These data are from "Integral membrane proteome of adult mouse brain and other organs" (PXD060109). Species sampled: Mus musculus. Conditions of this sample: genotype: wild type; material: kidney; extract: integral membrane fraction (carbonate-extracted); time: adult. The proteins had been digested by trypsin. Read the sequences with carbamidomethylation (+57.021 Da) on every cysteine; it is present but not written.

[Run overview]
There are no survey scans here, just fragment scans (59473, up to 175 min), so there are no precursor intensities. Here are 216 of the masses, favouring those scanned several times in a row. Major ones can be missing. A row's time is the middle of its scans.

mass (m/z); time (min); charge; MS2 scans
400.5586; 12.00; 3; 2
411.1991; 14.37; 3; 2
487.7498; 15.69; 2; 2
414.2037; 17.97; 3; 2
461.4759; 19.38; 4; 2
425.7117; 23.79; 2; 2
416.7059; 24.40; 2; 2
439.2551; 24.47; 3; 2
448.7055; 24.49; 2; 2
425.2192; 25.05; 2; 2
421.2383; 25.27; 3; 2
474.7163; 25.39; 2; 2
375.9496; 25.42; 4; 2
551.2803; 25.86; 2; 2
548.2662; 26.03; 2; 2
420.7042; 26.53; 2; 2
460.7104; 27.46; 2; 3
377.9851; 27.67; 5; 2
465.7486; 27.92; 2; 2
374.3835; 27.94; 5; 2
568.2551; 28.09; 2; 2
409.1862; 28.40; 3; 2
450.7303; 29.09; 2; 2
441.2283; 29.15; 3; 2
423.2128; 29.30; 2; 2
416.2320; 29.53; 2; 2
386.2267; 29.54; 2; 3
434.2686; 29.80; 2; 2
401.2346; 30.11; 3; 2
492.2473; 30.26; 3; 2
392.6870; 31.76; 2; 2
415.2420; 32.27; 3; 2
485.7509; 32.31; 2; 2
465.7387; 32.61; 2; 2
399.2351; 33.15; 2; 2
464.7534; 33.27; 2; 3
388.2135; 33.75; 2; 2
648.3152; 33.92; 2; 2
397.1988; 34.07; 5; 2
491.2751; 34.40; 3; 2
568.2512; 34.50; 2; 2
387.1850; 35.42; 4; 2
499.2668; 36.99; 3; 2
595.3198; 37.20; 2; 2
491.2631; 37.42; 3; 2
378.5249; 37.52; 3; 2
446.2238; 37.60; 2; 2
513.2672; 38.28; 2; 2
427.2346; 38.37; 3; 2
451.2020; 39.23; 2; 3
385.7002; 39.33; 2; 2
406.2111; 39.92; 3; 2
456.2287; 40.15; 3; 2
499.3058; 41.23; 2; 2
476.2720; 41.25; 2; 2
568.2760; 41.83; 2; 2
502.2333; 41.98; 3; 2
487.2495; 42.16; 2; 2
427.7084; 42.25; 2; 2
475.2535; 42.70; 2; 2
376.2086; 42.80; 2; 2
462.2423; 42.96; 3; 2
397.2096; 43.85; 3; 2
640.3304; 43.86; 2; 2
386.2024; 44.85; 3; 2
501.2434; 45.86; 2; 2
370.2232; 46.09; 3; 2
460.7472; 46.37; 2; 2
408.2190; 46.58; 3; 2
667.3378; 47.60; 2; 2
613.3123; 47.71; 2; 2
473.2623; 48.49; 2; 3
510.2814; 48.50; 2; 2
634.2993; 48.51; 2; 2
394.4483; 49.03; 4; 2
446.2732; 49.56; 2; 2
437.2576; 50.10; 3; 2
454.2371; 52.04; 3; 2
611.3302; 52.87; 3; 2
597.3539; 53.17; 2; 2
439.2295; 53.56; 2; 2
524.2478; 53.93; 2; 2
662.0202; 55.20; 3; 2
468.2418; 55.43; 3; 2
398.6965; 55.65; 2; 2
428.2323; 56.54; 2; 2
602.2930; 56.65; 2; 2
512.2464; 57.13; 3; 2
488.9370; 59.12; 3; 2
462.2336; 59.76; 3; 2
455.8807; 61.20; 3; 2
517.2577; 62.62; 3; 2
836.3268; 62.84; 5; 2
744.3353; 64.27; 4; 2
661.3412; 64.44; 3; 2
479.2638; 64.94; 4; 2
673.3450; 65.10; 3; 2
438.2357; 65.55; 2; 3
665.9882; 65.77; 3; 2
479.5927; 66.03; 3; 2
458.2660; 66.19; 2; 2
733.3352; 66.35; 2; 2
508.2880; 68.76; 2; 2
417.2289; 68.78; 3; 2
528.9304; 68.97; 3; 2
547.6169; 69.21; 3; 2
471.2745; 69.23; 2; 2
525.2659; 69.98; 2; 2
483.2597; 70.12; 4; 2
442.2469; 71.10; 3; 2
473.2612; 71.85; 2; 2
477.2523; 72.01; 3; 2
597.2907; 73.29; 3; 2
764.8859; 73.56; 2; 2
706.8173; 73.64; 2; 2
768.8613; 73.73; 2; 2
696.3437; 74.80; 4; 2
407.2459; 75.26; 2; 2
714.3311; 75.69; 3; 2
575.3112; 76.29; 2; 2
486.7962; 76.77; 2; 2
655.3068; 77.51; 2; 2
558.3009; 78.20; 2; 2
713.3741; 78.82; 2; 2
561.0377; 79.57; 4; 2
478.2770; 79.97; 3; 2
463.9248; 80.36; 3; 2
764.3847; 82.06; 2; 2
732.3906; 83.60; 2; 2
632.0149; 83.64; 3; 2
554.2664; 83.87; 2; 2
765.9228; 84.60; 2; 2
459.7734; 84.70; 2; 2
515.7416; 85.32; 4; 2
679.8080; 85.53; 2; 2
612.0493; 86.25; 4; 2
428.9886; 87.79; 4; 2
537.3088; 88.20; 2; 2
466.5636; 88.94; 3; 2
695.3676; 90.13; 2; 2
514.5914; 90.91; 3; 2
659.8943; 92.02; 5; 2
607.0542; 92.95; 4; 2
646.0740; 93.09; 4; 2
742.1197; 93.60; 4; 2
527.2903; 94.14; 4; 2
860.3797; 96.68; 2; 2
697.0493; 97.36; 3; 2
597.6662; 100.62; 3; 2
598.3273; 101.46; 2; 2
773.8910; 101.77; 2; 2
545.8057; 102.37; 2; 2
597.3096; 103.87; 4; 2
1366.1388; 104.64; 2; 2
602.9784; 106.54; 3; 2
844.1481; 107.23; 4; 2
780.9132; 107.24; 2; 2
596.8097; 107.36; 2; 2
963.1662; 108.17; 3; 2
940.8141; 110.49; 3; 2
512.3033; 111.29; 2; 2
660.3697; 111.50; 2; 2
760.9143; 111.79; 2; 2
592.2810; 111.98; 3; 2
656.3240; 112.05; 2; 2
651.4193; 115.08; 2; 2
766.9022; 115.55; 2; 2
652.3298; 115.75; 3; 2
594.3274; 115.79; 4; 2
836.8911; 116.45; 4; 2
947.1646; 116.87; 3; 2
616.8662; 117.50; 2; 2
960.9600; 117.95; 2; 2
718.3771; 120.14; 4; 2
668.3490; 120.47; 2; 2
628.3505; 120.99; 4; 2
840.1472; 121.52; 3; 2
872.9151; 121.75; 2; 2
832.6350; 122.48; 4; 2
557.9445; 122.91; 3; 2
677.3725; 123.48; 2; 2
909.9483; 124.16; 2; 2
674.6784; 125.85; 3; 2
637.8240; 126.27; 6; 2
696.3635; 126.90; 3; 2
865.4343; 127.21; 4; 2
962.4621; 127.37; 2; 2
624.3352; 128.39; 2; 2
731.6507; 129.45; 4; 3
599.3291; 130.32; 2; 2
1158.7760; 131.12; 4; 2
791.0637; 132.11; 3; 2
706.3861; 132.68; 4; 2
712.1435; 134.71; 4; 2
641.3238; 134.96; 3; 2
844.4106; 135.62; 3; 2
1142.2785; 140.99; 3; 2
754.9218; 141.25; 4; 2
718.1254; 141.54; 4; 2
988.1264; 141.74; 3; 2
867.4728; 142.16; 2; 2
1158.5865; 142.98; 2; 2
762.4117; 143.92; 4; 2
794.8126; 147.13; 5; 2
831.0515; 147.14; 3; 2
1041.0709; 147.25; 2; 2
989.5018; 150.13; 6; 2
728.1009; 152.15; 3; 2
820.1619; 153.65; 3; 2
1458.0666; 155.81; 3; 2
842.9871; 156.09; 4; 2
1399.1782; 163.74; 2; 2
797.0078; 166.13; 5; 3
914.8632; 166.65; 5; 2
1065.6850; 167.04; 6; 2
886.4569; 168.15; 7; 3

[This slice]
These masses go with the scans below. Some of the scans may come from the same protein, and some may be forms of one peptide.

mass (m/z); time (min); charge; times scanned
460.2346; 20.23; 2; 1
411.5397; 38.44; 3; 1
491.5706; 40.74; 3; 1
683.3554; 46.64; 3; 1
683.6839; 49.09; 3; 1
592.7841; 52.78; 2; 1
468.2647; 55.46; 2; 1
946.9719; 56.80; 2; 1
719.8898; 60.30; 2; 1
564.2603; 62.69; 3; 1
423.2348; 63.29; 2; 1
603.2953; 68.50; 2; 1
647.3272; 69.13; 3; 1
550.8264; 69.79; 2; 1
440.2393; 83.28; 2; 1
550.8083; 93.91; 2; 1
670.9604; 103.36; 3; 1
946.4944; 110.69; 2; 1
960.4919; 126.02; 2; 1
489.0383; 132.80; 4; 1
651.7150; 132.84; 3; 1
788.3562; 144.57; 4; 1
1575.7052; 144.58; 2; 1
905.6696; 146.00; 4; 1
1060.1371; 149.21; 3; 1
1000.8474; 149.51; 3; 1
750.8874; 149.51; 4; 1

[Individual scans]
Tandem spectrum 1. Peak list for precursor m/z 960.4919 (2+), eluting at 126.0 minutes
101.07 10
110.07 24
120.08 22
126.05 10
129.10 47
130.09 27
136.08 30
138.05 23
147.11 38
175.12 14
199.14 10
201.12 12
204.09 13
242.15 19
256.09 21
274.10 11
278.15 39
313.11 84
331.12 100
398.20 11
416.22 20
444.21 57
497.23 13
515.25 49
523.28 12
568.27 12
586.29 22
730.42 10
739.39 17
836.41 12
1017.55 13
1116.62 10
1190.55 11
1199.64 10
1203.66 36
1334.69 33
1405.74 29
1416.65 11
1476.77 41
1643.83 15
Assignment: (fo)-SGTGIAAMSVMRPELIMK [0.90]
Protein: V-type proton ATPase 16 kDa proteolipid subunit c (Atp6v0c, P63082)
Explained peaks:
331.12  b4
313.11  b4-H2O
444.21  b5
515.25  b6
129.10  y1-H2O
1476.77  y13
278.15  y2
147.11  y1
1203.66  y10
1334.69  y11
1405.74  y12
130.09  y1-NH3
586.29  b7
256.09  b3-H2O
416.22  a5
242.15  internal GIA
497.23  b6-H2O
1017.55  y8
568.27  b7-H2O
1190.55  b12
274.10  b3
1416.65  b14
730.42  y6
1116.62  y9

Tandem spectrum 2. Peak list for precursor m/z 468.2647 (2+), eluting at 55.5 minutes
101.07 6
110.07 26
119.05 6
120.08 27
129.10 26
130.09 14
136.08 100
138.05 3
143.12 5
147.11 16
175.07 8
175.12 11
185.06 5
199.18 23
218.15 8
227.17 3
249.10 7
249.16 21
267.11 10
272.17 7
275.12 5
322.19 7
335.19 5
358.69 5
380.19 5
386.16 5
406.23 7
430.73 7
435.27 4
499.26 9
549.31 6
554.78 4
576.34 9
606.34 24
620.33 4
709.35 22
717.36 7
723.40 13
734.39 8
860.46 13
Assignment: LISGVMTSK [0.90]
Protein: Choline transporter-like protein 1 (Slc44a1, Q6X893)
Explained peaks:
129.10  y1-H2O
199.18  a2
709.35  y7
147.11  y1
130.09  y1-NH3
335.19  y3
227.17  b2
Likely interfering peptide: YLEHHFGISTAK (3+, m/z 468.24): y2 218.15, y4 406.23, y6 576.34, y7 723.40, y8 860.46

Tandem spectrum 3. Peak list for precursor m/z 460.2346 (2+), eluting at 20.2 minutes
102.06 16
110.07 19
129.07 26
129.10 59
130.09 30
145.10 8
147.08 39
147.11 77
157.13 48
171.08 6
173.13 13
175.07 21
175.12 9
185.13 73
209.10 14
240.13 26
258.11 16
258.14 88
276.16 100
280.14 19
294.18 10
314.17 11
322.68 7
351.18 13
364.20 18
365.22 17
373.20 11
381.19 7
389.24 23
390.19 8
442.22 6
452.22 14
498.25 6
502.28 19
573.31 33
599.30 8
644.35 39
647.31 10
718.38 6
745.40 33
Assignment: SSTAAHAFK [0.99]
Protein: Extracellular calcium-sensing receptor (Casr, Q9QY96)
Explained peaks:
147.11  y1
129.10  y1-H2O
644.35  y6
147.08  a2
745.40  y7
573.31  y5
130.09  y1-NH3
175.07  b2
502.28  y4
110.07  imm. H
280.14  internal AAH
364.20  y7-H2O++
365.22  y3
258.11  b3-H2O
351.18  internal AAHA
373.20  y7++
294.18  y2
322.68  y6++
381.19  internal TAAH

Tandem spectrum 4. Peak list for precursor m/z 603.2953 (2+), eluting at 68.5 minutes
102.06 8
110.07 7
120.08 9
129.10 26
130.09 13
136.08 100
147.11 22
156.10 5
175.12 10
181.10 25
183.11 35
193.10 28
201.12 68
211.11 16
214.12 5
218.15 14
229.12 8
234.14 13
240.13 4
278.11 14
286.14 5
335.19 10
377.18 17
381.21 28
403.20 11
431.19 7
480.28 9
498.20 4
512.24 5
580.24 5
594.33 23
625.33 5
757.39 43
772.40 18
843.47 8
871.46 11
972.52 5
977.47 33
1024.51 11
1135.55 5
Assignment: EVGYYNVYAK [0.99]
Protein: Extracellular calcium-sensing receptor (Casr, Q9QY96)
Explained peaks:
136.08  imm. Y
201.12  a2
757.39  y6
977.47  y8
381.21  y3
129.10  y1-H2O
594.33  y5
147.11  y1
377.18  internal YNV
211.11  b2-H2O
218.15  y2
278.11  internal YN
130.09  y1-NH3
480.28  y4
229.12  b2
102.06  a1
431.19  b4-H2O
214.12  internal NV
286.14  b3
498.20  internal GYYN

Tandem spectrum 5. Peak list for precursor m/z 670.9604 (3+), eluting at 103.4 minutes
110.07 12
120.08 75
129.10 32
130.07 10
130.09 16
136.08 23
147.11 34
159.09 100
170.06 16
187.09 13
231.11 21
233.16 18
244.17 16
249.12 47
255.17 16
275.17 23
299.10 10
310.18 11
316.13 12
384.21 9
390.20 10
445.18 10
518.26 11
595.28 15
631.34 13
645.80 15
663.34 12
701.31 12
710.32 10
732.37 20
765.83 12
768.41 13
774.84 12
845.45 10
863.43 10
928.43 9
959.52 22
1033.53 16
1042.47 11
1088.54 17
Assignment: EFWEETFNCHLQDGAK [0.99]
Protein: Extracellular calcium-sensing receptor (Casr, Q9QY96)
Explained peaks:
159.09  imm. W
120.08  imm. F
249.12  a2
147.11  y1
129.10  y1-H2O
275.17  y3
130.09  y1-NH3
645.80  y11++
768.41  y7
631.34  y6
187.09  y4-NH3++
774.84  y13++
110.07  imm. H
701.31  y12-H2O++
765.83  y13-H2O++
316.13  internal WE
1042.47  y9
518.26  y5
710.32  y12++
390.20  y4
928.43  y8

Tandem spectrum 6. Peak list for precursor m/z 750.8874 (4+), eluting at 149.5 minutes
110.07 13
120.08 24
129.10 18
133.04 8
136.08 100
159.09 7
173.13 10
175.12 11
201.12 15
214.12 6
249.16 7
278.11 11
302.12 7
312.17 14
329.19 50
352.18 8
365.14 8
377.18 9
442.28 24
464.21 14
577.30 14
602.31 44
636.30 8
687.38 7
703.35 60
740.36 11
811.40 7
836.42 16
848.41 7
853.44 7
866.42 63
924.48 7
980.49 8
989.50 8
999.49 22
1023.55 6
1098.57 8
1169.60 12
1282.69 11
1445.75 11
Assignment: ISYNVYLAVYSIAHALQDIYTCLPGR [0.90]
Protein: Extracellular calcium-sensing receptor (Casr, Q9QY96)
Explained peaks:
136.08  imm. Y
866.42  y7
703.35  y6
329.19  y3
602.31  y5
442.28  y4
836.42  b7-NH3
201.12  b2
464.21  internal SYNV
577.30  b5
312.17  y3-NH3
110.07  imm. H
1169.60  b10-NH3
278.11  internal YN
740.36  b6
175.12  y1
173.13  a2
377.18  internal YNV
365.14  internal SYN
980.49  y17-H2O++
352.18  y6++
989.50  y17++
133.04  imm. C(cam)
853.44  b7
924.48  b8
848.41  y7-H2O
1023.55  b9
214.12  internal NV

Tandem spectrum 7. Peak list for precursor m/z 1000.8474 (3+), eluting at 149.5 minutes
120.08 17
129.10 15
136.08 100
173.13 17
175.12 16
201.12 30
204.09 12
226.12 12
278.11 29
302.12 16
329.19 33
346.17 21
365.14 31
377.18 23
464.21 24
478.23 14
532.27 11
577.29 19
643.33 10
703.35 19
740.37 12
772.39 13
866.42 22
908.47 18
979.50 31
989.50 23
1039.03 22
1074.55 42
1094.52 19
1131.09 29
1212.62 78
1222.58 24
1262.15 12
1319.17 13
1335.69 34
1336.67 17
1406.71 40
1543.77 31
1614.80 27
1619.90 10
Same neutral mass as scan 6, at another charge and at about the same time. Recurring here: scan 6's b2, b5, b6, y1, y3, y6, y7 and y17++.
Assignment: ISYNVYLAVYSIAHALQDIYTCLPGR [0.99]
Protein: Extracellular calcium-sensing receptor (Casr, Q9QY96)
Explained peaks:
136.08  imm. Y
1212.62  y21++
1074.55  y19++
1406.71  y12
1335.69  y11
329.19  y3
365.14  internal SYN
1543.77  y13
979.50  y8
201.12  b2
1131.09  y20++
278.11  internal YN
1614.80  y14
464.21  internal SYNV
1222.58  y10
377.18  internal YNV
989.50  y17++
1039.03  y18++
866.42  y7
346.17  b3-H2O
1094.52  y9
577.29  b5
703.35  y6
1336.67  b23++
173.13  a2
175.12  y1
478.23  b4
1319.17  y23++
772.39  y13++
1262.15  y22++
740.37  b6

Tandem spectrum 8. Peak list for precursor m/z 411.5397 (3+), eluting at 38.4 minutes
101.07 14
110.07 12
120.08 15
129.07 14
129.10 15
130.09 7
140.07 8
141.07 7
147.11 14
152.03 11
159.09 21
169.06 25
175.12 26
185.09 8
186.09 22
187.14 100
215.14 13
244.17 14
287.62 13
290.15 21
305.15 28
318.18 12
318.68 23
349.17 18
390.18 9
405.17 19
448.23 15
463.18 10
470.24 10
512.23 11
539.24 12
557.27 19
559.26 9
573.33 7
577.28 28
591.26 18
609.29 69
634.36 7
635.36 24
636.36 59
Assignment: SRPESVECIR [0.90]
Protein: Extracellular calcium-sensing receptor (Casr, Q9QY96)
Explained peaks:
577.28  y4
175.12  y1
557.27  b5
448.23  y3
470.24  b4
559.26  y4-H2O

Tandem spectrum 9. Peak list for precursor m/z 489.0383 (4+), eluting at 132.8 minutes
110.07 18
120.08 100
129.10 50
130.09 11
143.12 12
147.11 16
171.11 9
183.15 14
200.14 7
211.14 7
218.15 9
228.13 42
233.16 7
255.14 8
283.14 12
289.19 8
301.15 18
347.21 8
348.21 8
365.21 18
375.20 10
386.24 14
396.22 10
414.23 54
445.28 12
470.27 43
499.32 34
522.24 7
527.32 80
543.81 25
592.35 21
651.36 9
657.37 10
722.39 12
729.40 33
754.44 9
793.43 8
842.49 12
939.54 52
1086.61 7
Assignment: KGDIILGGLFPIHFGVAAK [0.99]
Protein: Extracellular calcium-sensing receptor (Casr, Q9QY96)
Explained peaks:
120.08  imm. F
527.32  b5
414.23  b4
939.54  y9
129.10  y1-H2O
470.27  y9++
228.13  internal LGG
499.32  a5
729.40  y7
543.81  y10++
592.35  y6
301.15  b3
110.07  imm. H
365.21  y7++
147.11  y1
183.15  internal PI-CO
386.24  a4
842.49  y8
143.12  internal LG-CO
283.14  b3-H2O
445.28  y5
130.09  y1-NH3
657.37  y13++
396.22  b4-H2O
375.20  internal GGLF
218.15  y2
651.36  internal PIHFGV
754.44  b8
171.11  internal LG
289.19  y3
200.14  y2-H2O
211.14  internal PI
1086.61  y10

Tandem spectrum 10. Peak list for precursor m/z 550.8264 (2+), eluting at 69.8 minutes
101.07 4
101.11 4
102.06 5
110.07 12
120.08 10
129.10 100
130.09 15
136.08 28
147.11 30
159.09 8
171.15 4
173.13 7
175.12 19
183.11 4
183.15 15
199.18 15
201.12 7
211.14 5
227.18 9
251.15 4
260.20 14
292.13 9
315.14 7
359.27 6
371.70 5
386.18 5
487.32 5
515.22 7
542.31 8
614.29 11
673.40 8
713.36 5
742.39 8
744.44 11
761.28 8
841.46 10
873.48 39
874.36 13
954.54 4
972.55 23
Assignment: KVEAWQVLK [0.99]
Protein: Extracellular calcium-sensing receptor (Casr, Q9QY96)
Explained peaks:
129.10  y1-H2O
873.48  y7
147.11  y1
972.55  y8
130.09  y1-NH3
260.20  y2
744.44  y6
841.46  b7
159.09  imm. W
542.31  p-NH3++
742.39  b6
673.40  y5
515.22  internal EAWQ
359.27  y3
487.32  y4
386.18  internal AWQ
371.70  b6++
211.14  b2-NH3
102.06  imm. E
101.11  a1
954.54  b8
101.07  imm. Q

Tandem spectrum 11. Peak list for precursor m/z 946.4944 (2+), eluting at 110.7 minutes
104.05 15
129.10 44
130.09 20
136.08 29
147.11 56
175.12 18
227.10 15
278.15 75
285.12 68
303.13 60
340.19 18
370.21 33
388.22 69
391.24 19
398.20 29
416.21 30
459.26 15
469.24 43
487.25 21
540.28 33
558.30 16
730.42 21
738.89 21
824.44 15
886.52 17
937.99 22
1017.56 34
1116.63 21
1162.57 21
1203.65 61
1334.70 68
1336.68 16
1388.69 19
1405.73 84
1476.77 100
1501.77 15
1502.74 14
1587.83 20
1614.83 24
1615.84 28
Relative to scan 1, the neutral mass is about 27.99 Da lighter. The peaks in common include scan 1's y2, y6, y8, y9, y10, y11, y12 and y13. Moved by the same mass: that scan's b4 to 303.13, b5 to 416.21, b6 to 487.25, b12 to 1162.57.
Assignment: SGTGIAAMSVMRPELIMK [0.99]
Protein: V-type proton ATPase 16 kDa proteolipid subunit c (Atp6v0c, P63082)
Explained peaks:
1476.77  y13
1405.73  y12
278.15  y2
388.22  a5
285.12  b4-H2O
1334.70  y11
1203.65  y10
303.13  b4
147.11  y1
129.10  y1-H2O
469.24  b6-H2O
1017.56  y8
540.28  b7-H2O
416.21  b5
398.20  b5-H2O
1615.84  b16 13C
1614.83  b16
1116.63  y9
487.25  b6
730.42  y6
1162.57  b12
738.89  y13++
130.09  y1-NH3
391.24  y3
340.19  internal PEL
886.52  y7
459.26  a6
104.05  imm. M
227.10  internal PE

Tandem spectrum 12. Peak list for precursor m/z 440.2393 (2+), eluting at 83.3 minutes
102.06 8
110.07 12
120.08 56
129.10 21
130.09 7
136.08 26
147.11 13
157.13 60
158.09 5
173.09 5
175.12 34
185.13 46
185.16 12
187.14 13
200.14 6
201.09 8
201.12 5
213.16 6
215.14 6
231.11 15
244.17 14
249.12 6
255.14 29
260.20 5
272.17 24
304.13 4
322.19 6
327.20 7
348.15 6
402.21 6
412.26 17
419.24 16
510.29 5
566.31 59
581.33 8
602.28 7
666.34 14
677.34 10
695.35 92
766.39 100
Assignment: IAEFFPR [0.99]
Protein: ER membrane protein complex subunit 9 (Emc9, Q9DB76)
Explained peaks:
766.39  y6
695.35  y5
157.13  a2
566.31  y4
120.08  imm. F
185.13  b2
175.12  y1
255.14  y2-NH3
272.17  y2
419.24  y3
677.34  y5-H2O
102.06  imm. E
201.09  internal AE
402.21  y3-NH3
348.15  internal AEF
158.09  y1-NH3
173.09  internal AE-CO

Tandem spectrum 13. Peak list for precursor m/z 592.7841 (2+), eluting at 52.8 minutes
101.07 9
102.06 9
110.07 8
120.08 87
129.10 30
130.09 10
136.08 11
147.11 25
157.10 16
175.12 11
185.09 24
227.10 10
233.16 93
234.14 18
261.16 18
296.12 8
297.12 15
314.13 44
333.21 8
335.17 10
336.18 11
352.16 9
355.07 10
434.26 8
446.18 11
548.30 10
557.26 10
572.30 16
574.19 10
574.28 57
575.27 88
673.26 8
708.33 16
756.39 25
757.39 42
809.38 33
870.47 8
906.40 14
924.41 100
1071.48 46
Assignment: IFDTCNTVSK [0.99]
Protein: Extracellular calcium-sensing receptor (Casr, Q9QY96)
Explained peaks:
924.41  y8
233.16  a2
120.08  imm. F
1071.48  y9
809.38  y7
129.10  y1-H2O
147.11  y1
261.16  b2
234.14  y2
708.33  y6
906.40  y8-H2O
548.30  y5
130.09  y1-NH3
333.21  y3
434.26  y4

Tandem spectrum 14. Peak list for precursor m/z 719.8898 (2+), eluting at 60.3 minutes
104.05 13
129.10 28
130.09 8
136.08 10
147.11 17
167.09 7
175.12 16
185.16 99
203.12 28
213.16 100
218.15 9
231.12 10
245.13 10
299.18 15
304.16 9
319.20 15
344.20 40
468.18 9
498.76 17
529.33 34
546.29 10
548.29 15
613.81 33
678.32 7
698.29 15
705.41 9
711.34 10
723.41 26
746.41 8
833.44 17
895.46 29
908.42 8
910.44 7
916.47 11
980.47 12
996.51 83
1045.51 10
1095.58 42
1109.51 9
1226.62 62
Assignment: TASIFQGKQMSLK [0.40]; or VIGNGSFGVVYQAK [0.10]
More than one peptide fits the precursor and some of the fragments.
Protein: Protein zyg-11 homolog A (Zyg11a, A2BFL2), if the peptide is right
Explained peaks (top candidate):
129.10  y1-H2O
147.11  y1
833.44  b8
104.05  imm. M
130.09  y1-NH3

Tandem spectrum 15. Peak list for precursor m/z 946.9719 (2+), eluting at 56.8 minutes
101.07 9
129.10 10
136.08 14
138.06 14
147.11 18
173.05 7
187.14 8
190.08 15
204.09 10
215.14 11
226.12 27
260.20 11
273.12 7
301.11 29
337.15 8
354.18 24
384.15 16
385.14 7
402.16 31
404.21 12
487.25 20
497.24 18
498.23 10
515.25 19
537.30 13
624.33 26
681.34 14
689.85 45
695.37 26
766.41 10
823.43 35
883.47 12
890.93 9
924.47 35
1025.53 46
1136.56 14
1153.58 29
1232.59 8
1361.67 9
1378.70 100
Assignment: ITN(deam)GQPQQTTGAASGGYIK [0.95]
Protein: Synaptosomal-associated protein 23 (Snap23, O09044)
Explained peaks:
1378.70  y14
1025.53  y11
689.85  y14++
924.47  y10
823.43  y9
402.16  internal TN(deam)GQ
301.11  internal N(deam)GQ
1153.58  y12
226.12  internal QP
624.33  y6
695.37  y7
354.18  internal QPQ
487.25  a5
515.25  b5
147.11  y1
497.24  b5-H2O
681.34  y14-NH3++
1136.56  y12-NH3
136.08  imm. Y
537.30  y5
215.14  b2
260.20  y2
766.41  y8
129.10  y1-H2O
101.07  imm. Q
1361.67  y14-NH3
187.14  a2
173.05  internal N(deam)G
273.12  internal ASGG

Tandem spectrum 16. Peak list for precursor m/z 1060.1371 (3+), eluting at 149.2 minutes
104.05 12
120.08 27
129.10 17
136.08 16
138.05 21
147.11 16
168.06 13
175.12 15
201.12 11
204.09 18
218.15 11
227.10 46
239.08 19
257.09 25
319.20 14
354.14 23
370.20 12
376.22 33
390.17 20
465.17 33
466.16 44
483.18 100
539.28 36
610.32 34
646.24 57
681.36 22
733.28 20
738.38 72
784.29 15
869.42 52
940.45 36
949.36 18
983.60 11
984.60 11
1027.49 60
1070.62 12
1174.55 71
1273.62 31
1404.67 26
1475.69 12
Assignment: (fo)-NNPEYSSFFGVMGASSAMVFSAMGAAYGTAK [0.90]
Protein: V-type proton ATPase 16 kDa proteolipid subunit c (Atp6v0c, P63082)
Explained peaks:
483.18  b4
738.38  y8
1174.55  y12
1027.49  y11
646.24  b5
869.42  y9
227.10  internal PE
466.16  b4-NH3
940.45  y10
539.28  y5
610.32  y6
465.17  b4-H2O
376.22  y4
1273.62  y13
120.08  imm. F
1404.67  y14
257.09  b2
354.14  b3
681.36  y7
390.17  internal PEY
733.28  b6
239.08  b2-H2O
949.36  b8-H2O
129.10  y1-H2O
136.08  imm. Y
147.11  y1
319.20  y3
1475.69  y15
104.05  imm. M
201.12  y2-NH3
218.15  y2

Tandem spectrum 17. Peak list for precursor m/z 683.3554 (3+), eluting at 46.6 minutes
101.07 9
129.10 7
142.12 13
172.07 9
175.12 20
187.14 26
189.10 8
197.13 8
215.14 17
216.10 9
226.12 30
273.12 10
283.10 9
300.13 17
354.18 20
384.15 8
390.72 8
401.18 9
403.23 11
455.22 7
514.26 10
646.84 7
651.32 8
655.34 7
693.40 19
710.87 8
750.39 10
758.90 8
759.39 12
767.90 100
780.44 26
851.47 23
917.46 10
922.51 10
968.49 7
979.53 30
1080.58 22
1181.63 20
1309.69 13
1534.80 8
Assignment: ITNGQPQQTTGAASGGYIKR [0.99]
Protein: Synaptosomal-associated protein 23 (Snap23, O09044)
Explained peaks:
767.90  y15++
979.53  y10
226.12  internal QP
780.44  y7
187.14  a2
851.47  y8
1080.58  y11
1181.63  y12
354.18  internal QPQ
175.12  y1
693.40  y6
300.13  internal NGQ
215.14  b2
1309.69  y13
759.39  y15-NH3++
514.26  b5
917.46  y18++
273.12  internal TNG
922.51  y9
401.18  internal TNGQ
101.07  imm. Q
216.10  internal TN
172.07  internal NG
758.90  y15-H2O++
390.72  y7++
710.87  y14-NH3++
197.13  b2-H2O
1534.80  y15
455.22  internal PQQT
646.84  y13-NH3++
655.34  y13++

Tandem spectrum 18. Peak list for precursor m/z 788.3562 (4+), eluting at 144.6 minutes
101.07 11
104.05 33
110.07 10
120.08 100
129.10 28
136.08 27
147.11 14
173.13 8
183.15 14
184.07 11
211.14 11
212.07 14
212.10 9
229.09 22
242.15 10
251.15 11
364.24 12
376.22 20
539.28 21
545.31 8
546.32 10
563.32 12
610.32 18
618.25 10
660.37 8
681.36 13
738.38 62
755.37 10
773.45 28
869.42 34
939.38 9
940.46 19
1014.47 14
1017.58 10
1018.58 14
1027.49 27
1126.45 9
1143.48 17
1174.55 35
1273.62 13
Compared with scan 16, this peptide measures about 27.99 Da lighter. Recurring here: that scan's y6, y7, y8, y9, y10, y11, y12 and y13. Shifted by that mass: that scan's b2 to 229.09, b5 to 618.25.
Assignment: NNPEYSSFFGVMGASSAMVFSAMGAAYGTAK [0.99]
Protein: V-type proton ATPase 16 kDa proteolipid subunit c (Atp6v0c, P63082)
Explained peaks:
120.08  imm. F
738.38  y8
1174.55  y12
869.42  y9
104.05  imm. M
129.10  y1-H2O
1027.49  y11
136.08  imm. Y
229.09  b2
539.28  y5
376.22  y4
940.46  y10
610.32  y6
1143.48  b10
147.11  y1
212.07  b2-NH3
1273.62  y13
681.36  y7
618.25  b5
1126.45  b10-NH3
212.10  internal NP
939.38  b8
Likely interfering peptide: LPPGPTPLPFVGNFLQLNTEQMYNSLMK (4+, m/z 787.41): b2 211.14, b6 563.32, b7 660.37, y6 755.37, b8 773.45, y8 1014.47, b10 1017.58

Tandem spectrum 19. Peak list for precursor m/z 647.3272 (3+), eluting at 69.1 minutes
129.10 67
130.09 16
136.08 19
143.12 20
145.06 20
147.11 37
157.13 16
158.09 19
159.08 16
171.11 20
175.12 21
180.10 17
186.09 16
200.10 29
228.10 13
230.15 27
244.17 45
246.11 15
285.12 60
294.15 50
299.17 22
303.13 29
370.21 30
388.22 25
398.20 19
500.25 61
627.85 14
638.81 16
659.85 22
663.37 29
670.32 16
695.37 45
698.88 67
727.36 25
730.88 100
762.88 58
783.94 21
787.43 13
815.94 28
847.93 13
Assignment: SGTGIAAM(diox)SVMRPELIM(ox)K [0.20]; or SGTGIAAMSVM(diox)RPELIM(ox)K [0.15]
The peaks do not settle the modification site.
Protein: V-type proton ATPase 16 kDa proteolipid subunit c (Atp6v0c, P63082), if the peptide is right
Explained peaks (top candidate):
730.88  y13-CH4SO++
129.10  y1-H2O
285.12  b4-H2O
762.88  y13++
294.15  y2
695.37  y12-CH4SO++
147.11  y1
303.13  b4
815.94  y15-CH4SO++
230.15  y2-CH4SO
727.36  y12++
145.06  b2
398.20  b5-H2O
130.09  y1-NH3
246.11  b3
847.93  y15++
228.10  b3-H2O

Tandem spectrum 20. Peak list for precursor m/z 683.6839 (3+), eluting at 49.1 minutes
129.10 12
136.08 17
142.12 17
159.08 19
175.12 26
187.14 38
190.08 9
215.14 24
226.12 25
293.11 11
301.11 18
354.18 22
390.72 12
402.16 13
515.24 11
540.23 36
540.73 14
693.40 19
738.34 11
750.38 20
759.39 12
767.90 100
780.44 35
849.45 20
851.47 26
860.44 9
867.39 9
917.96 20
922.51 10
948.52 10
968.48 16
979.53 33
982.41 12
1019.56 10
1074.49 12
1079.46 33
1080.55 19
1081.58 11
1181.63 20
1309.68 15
Compared with scan 17, this peptide measures about 0.99 Da heavier. The peaks in common include that scan's y7, y7++, y8, y9, y10, y12, y13 and y15++. Moved by the same mass, divided by the ion's charge: scan 17's b5 to 515.24, y18++ to 917.96.
Assignment: ITN(deam)GQPQQTTGAASGGYIKR [0.99]
Protein: Synaptosomal-associated protein 23 (Snap23, O09044)
Explained peaks:
767.90  y15++
187.14  a2
780.44  y7
979.53  y10
175.12  y1
851.47  y8
226.12  internal QP
215.14  b2
354.18  internal QPQ
1181.63  y12
917.96  y18++
693.40  y6
159.08  internal TG
301.11  internal N(deam)GQ
136.08  imm. Y
968.48  y19++
1309.68  y13
402.16  internal TN(deam)GQ
759.39  y15-NH3++
390.72  y7++
515.24  b5
922.51  y9
860.44  y17++

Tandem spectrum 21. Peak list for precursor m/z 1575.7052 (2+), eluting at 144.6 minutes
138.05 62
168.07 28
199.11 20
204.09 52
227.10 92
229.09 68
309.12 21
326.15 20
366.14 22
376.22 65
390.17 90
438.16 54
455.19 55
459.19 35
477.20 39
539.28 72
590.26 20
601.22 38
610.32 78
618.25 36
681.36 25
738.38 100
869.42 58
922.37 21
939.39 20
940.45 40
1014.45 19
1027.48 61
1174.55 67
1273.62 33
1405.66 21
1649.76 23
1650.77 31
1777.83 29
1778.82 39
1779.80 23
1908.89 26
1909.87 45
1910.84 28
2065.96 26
The same neutral mass as scan 18, in a different charge state and at about the same time. The peaks in common include that scan's y6, y7, y8, y9, y10, y11, y12 and y13.
Assignment: NNPEYSSFFGVMGASSAMVFSAMGAAYGTAK [0.99]
Protein: V-type proton ATPase 16 kDa proteolipid subunit c (Atp6v0c, P63082)
Explained peaks:
738.38  y8
227.10  internal PE
390.17  internal PEY
610.32  y6
539.28  y5
229.09  b2
1174.55  y12
376.22  y4
1027.48  y11
869.42  y9
455.19  b4
438.16  b4-NH3
940.45  y10
1778.82  y19 13C
477.20  internal PEYS
601.22  b5-NH3
618.25  b5
1273.62  y13
1650.77  y17 13C
1777.83  y19
681.36  y7
1649.76  y17
309.12  b3-NH3
590.26  a5
326.15  b3
199.11  internal PE-CO
939.39  b8

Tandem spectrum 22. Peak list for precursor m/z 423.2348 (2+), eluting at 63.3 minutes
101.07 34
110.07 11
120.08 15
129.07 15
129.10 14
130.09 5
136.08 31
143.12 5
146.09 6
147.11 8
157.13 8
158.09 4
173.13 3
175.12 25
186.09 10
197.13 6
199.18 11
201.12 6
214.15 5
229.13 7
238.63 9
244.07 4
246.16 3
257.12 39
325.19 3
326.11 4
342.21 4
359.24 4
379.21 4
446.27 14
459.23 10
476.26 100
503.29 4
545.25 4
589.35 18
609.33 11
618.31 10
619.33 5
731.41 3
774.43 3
Assignment: AGQIPGFR [0.99]
Protein: Extracellular calcium-sensing receptor (Casr, Q9QY96)
Explained peaks:
476.26  y4
257.12  b3
101.07  a2
175.12  y1
589.35  y5
120.08  imm. F
129.07  b2
186.09  internal GQ
459.23  y4-NH3
238.63  y4++
229.13  a3
158.09  y1-NH3
379.21  y3
774.43  y7

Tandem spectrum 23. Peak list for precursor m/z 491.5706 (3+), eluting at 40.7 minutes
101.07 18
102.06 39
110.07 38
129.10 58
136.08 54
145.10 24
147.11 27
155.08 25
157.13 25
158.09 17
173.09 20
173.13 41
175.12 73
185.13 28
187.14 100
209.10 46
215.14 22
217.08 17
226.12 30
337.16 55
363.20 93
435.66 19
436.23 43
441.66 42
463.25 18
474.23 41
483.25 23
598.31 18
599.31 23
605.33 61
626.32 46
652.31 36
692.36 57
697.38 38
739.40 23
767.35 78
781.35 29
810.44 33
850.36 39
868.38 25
Assignment: AHQVTDESLESTR [0.99]
Protein: Synaptosomal-associated protein 23 (Snap23, O09044)
Explained peaks:
363.20  y3
175.12  y1
605.33  y5
692.36  y6
337.16  b3
209.10  b2
436.23  b4
474.23  y4-H2O
850.36  b8-H2O
102.06  imm. E
110.07  imm. H
652.31  b6
781.35  b7
868.38  b8
101.07  imm. Q
217.08  internal TD
158.09  y1-NH3

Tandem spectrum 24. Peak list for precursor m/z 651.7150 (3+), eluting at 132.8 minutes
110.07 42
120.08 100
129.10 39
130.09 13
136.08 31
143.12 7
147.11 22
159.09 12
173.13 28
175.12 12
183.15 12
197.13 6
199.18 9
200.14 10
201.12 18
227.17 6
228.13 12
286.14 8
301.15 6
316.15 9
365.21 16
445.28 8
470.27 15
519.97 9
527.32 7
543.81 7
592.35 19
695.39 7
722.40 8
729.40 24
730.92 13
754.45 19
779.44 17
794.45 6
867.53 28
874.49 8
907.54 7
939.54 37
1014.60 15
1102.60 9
The same neutral mass as scan 9, in a different charge state and at about the same time. Shared peaks include that scan's y1, y5, y6, y7, y7++, y9, y9++ and y10++.
Assignment: KGDIILGGLFPIHFGVAAK [0.99]
Protein: Extracellular calcium-sensing receptor (Casr, Q9QY96)
Explained peaks:
120.08  imm. F
110.07  imm. H
129.10  y1-H2O
939.54  y9
867.53  b9
729.40  y7
147.11  y1
754.45  b8
592.35  y6
201.12  y2-NH3
365.21  y7++
1014.60  b10
470.27  y9++
130.09  y1-NH3
228.13  internal LGG
200.14  y2-H2O
199.18  internal II-CO
286.14  internal GDI
445.28  y5
527.32  b5
543.81  y10++
301.15  b3
227.17  internal II

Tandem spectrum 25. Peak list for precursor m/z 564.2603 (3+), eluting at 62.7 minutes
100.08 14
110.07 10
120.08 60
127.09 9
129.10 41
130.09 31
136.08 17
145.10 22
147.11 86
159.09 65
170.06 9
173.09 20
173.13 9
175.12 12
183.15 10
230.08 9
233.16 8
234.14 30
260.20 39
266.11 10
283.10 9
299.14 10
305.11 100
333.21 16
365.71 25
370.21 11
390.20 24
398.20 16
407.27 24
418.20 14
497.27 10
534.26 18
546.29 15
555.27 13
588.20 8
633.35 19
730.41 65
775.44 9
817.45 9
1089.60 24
Assignment: ATWGDGGDNSPSNVVSK [0.90]
Protein: Synaptosomal-associated protein 23 (Snap23, O09044)
Explained peaks:
147.11  y1
159.09  imm. W
730.41  y7
129.10  y1-H2O
130.09  y1-NH3
234.14  y2
365.71  y7++
145.10  a2
173.09  b2
633.35  y6
398.20  internal PSNV
333.21  y3
299.14  internal NSP
497.27  internal PSNVV
817.45  y8
230.08  internal DN

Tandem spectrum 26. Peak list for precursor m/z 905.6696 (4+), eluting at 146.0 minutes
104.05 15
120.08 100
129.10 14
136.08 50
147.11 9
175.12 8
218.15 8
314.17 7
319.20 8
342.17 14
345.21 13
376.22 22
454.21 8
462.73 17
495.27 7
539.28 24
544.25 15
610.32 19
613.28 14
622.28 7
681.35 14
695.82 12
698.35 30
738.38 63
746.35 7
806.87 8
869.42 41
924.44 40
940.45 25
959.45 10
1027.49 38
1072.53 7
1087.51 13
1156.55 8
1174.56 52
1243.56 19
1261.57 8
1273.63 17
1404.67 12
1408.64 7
Compared with scan 21, the neutral mass is about 469.25 Da heavier. Shared peaks include that scan's y4, y5, y6, y8, y9, y10, y11 and y13. Shifted by that mass: that scan's b2 to 698.35 (b6 here), b4 to 924.44 (b8 here), b5 to 1087.51 (b9 here), b8 to 1408.64 (b12 here).
Assignment: (ac)-ADIKNNPEYSSFFGVMGASSAMVFSAMGAAYGTAK [0.99]
Protein: V-type proton ATPase 16 kDa proteolipid subunit c (Atp6v0c, P63082)
Explained peaks:
120.08  imm. F
738.38  y8
136.08  imm. Y
869.42  y9
924.44  b8
1027.49  y11
698.35  b6
940.45  y10
539.28  y5
376.22  y4
610.32  y6
1243.56  b11-H2O
462.73  b8++
1273.63  y13
544.25  b9++
104.05  imm. M
129.10  y1-H2O
342.17  b3
1087.51  b9
695.82  b12-H2O++
1404.67  y14
147.11  y1
806.87  b14++
319.20  y3
218.15  y2
454.21  b8-NH3++
1261.57  b11
314.17  a3
622.28  b11-H2O++
1408.64  b12

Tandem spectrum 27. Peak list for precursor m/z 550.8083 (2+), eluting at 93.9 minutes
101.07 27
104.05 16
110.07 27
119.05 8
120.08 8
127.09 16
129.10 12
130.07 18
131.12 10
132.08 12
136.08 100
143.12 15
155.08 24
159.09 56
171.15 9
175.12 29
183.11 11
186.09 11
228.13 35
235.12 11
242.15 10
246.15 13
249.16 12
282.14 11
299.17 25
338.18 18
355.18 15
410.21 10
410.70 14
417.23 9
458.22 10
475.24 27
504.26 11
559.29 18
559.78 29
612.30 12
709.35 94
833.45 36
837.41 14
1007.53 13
Assignment: GPLPVDTFVR [0.90]
Protein: Extracellular calcium-sensing receptor (Casr, Q9QY96)
Explained peaks:
833.45  y7
175.12  y1
155.08  b2
127.09  a2
417.23  y7++
120.08  imm. F

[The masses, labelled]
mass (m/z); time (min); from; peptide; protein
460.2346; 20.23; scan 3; SSTAAHAFK; Casr
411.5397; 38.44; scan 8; SRPESVECIR; Casr
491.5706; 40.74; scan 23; AHQVTDESLESTR; Snap23
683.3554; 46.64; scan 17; ITNGQPQQTTGAASGGYIKR; Snap23
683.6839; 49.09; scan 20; ITN(deam)GQPQQTTGAASGGYIKR; Snap23
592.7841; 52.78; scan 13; IFDTCNTVSK; Casr
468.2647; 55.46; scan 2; LISGVMTSK; Slc44a1
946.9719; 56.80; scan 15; ITN(deam)GQPQQTTGAASGGYIK; Snap23
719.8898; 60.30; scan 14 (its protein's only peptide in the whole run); TASIFQGKQMSLK (only a guess); Zyg11a, if the peptide is right (rests on one peptide)
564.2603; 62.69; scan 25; ATWGDGGDNSPSNVVSK; Snap23
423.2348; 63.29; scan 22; AGQIPGFR; Casr
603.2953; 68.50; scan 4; EVGYYNVYAK; Casr
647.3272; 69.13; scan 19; SGTGIAAM(diox)SVMRPELIM(ox)K (only a guess); Atp6v0c, if the peptide is right
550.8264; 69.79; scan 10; KVEAWQVLK; Casr
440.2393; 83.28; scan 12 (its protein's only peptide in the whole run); IAEFFPR; Emc9 (rests on one peptide)
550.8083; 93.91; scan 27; GPLPVDTFVR; Casr
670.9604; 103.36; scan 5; EFWEETFNCHLQDGAK; Casr
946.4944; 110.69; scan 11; SGTGIAAMSVMRPELIMK; Atp6v0c
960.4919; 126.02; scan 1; (fo)-SGTGIAAMSVMRPELIMK; Atp6v0c
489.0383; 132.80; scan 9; KGDIILGGLFPIHFGVAAK; Casr
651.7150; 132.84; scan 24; KGDIILGGLFPIHFGVAAK; Casr
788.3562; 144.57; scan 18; NNPEYSSFFGVMGASSAMVFSAMGAAYGTAK; Atp6v0c
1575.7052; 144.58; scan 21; NNPEYSSFFGVMGASSAMVFSAMGAAYGTAK; Atp6v0c
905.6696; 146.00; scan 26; (ac)-ADIKNNPEYSSFFGVMGASSAMVFSAMGAAYGTAK; Atp6v0c
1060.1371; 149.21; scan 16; (fo)-NNPEYSSFFGVMGASSAMVFSAMGAAYGTAK; Atp6v0c
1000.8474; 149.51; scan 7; ISYNVYLAVYSIAHALQDIYTCLPGR; Casr
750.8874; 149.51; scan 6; ISYNVYLAVYSIAHALQDIYTCLPGR; Casr

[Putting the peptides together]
- Scans 1, 11, 16, 18, 21 and 26: 3 peptides of V-type proton ATPase 16 kDa proteolipid subunit c (Atp6v0c, P63082). These scans cover residues 2-54 of its 155 residues. Scan 19 may belong here too.
- Scans 3, 4, 5, 6, 7, 8, 9, 10, 13, 22, 24 and 27: 10 peptides of Extracellular calcium-sensing receptor (Casr, Q9QY96). These scans cover residues 29-47, 53-62, 97-106, 324-331, 350-375, 416-441, 454-462, 507-516 and 874-882 of its 1079 residues.
- Scans 15, 17, 20, 23 and 25: 4 peptides of Synaptosomal-associated protein 23 (Snap23, O09044). These scans cover residues 13-25, 101-117 and 122-141 of its 210 residues.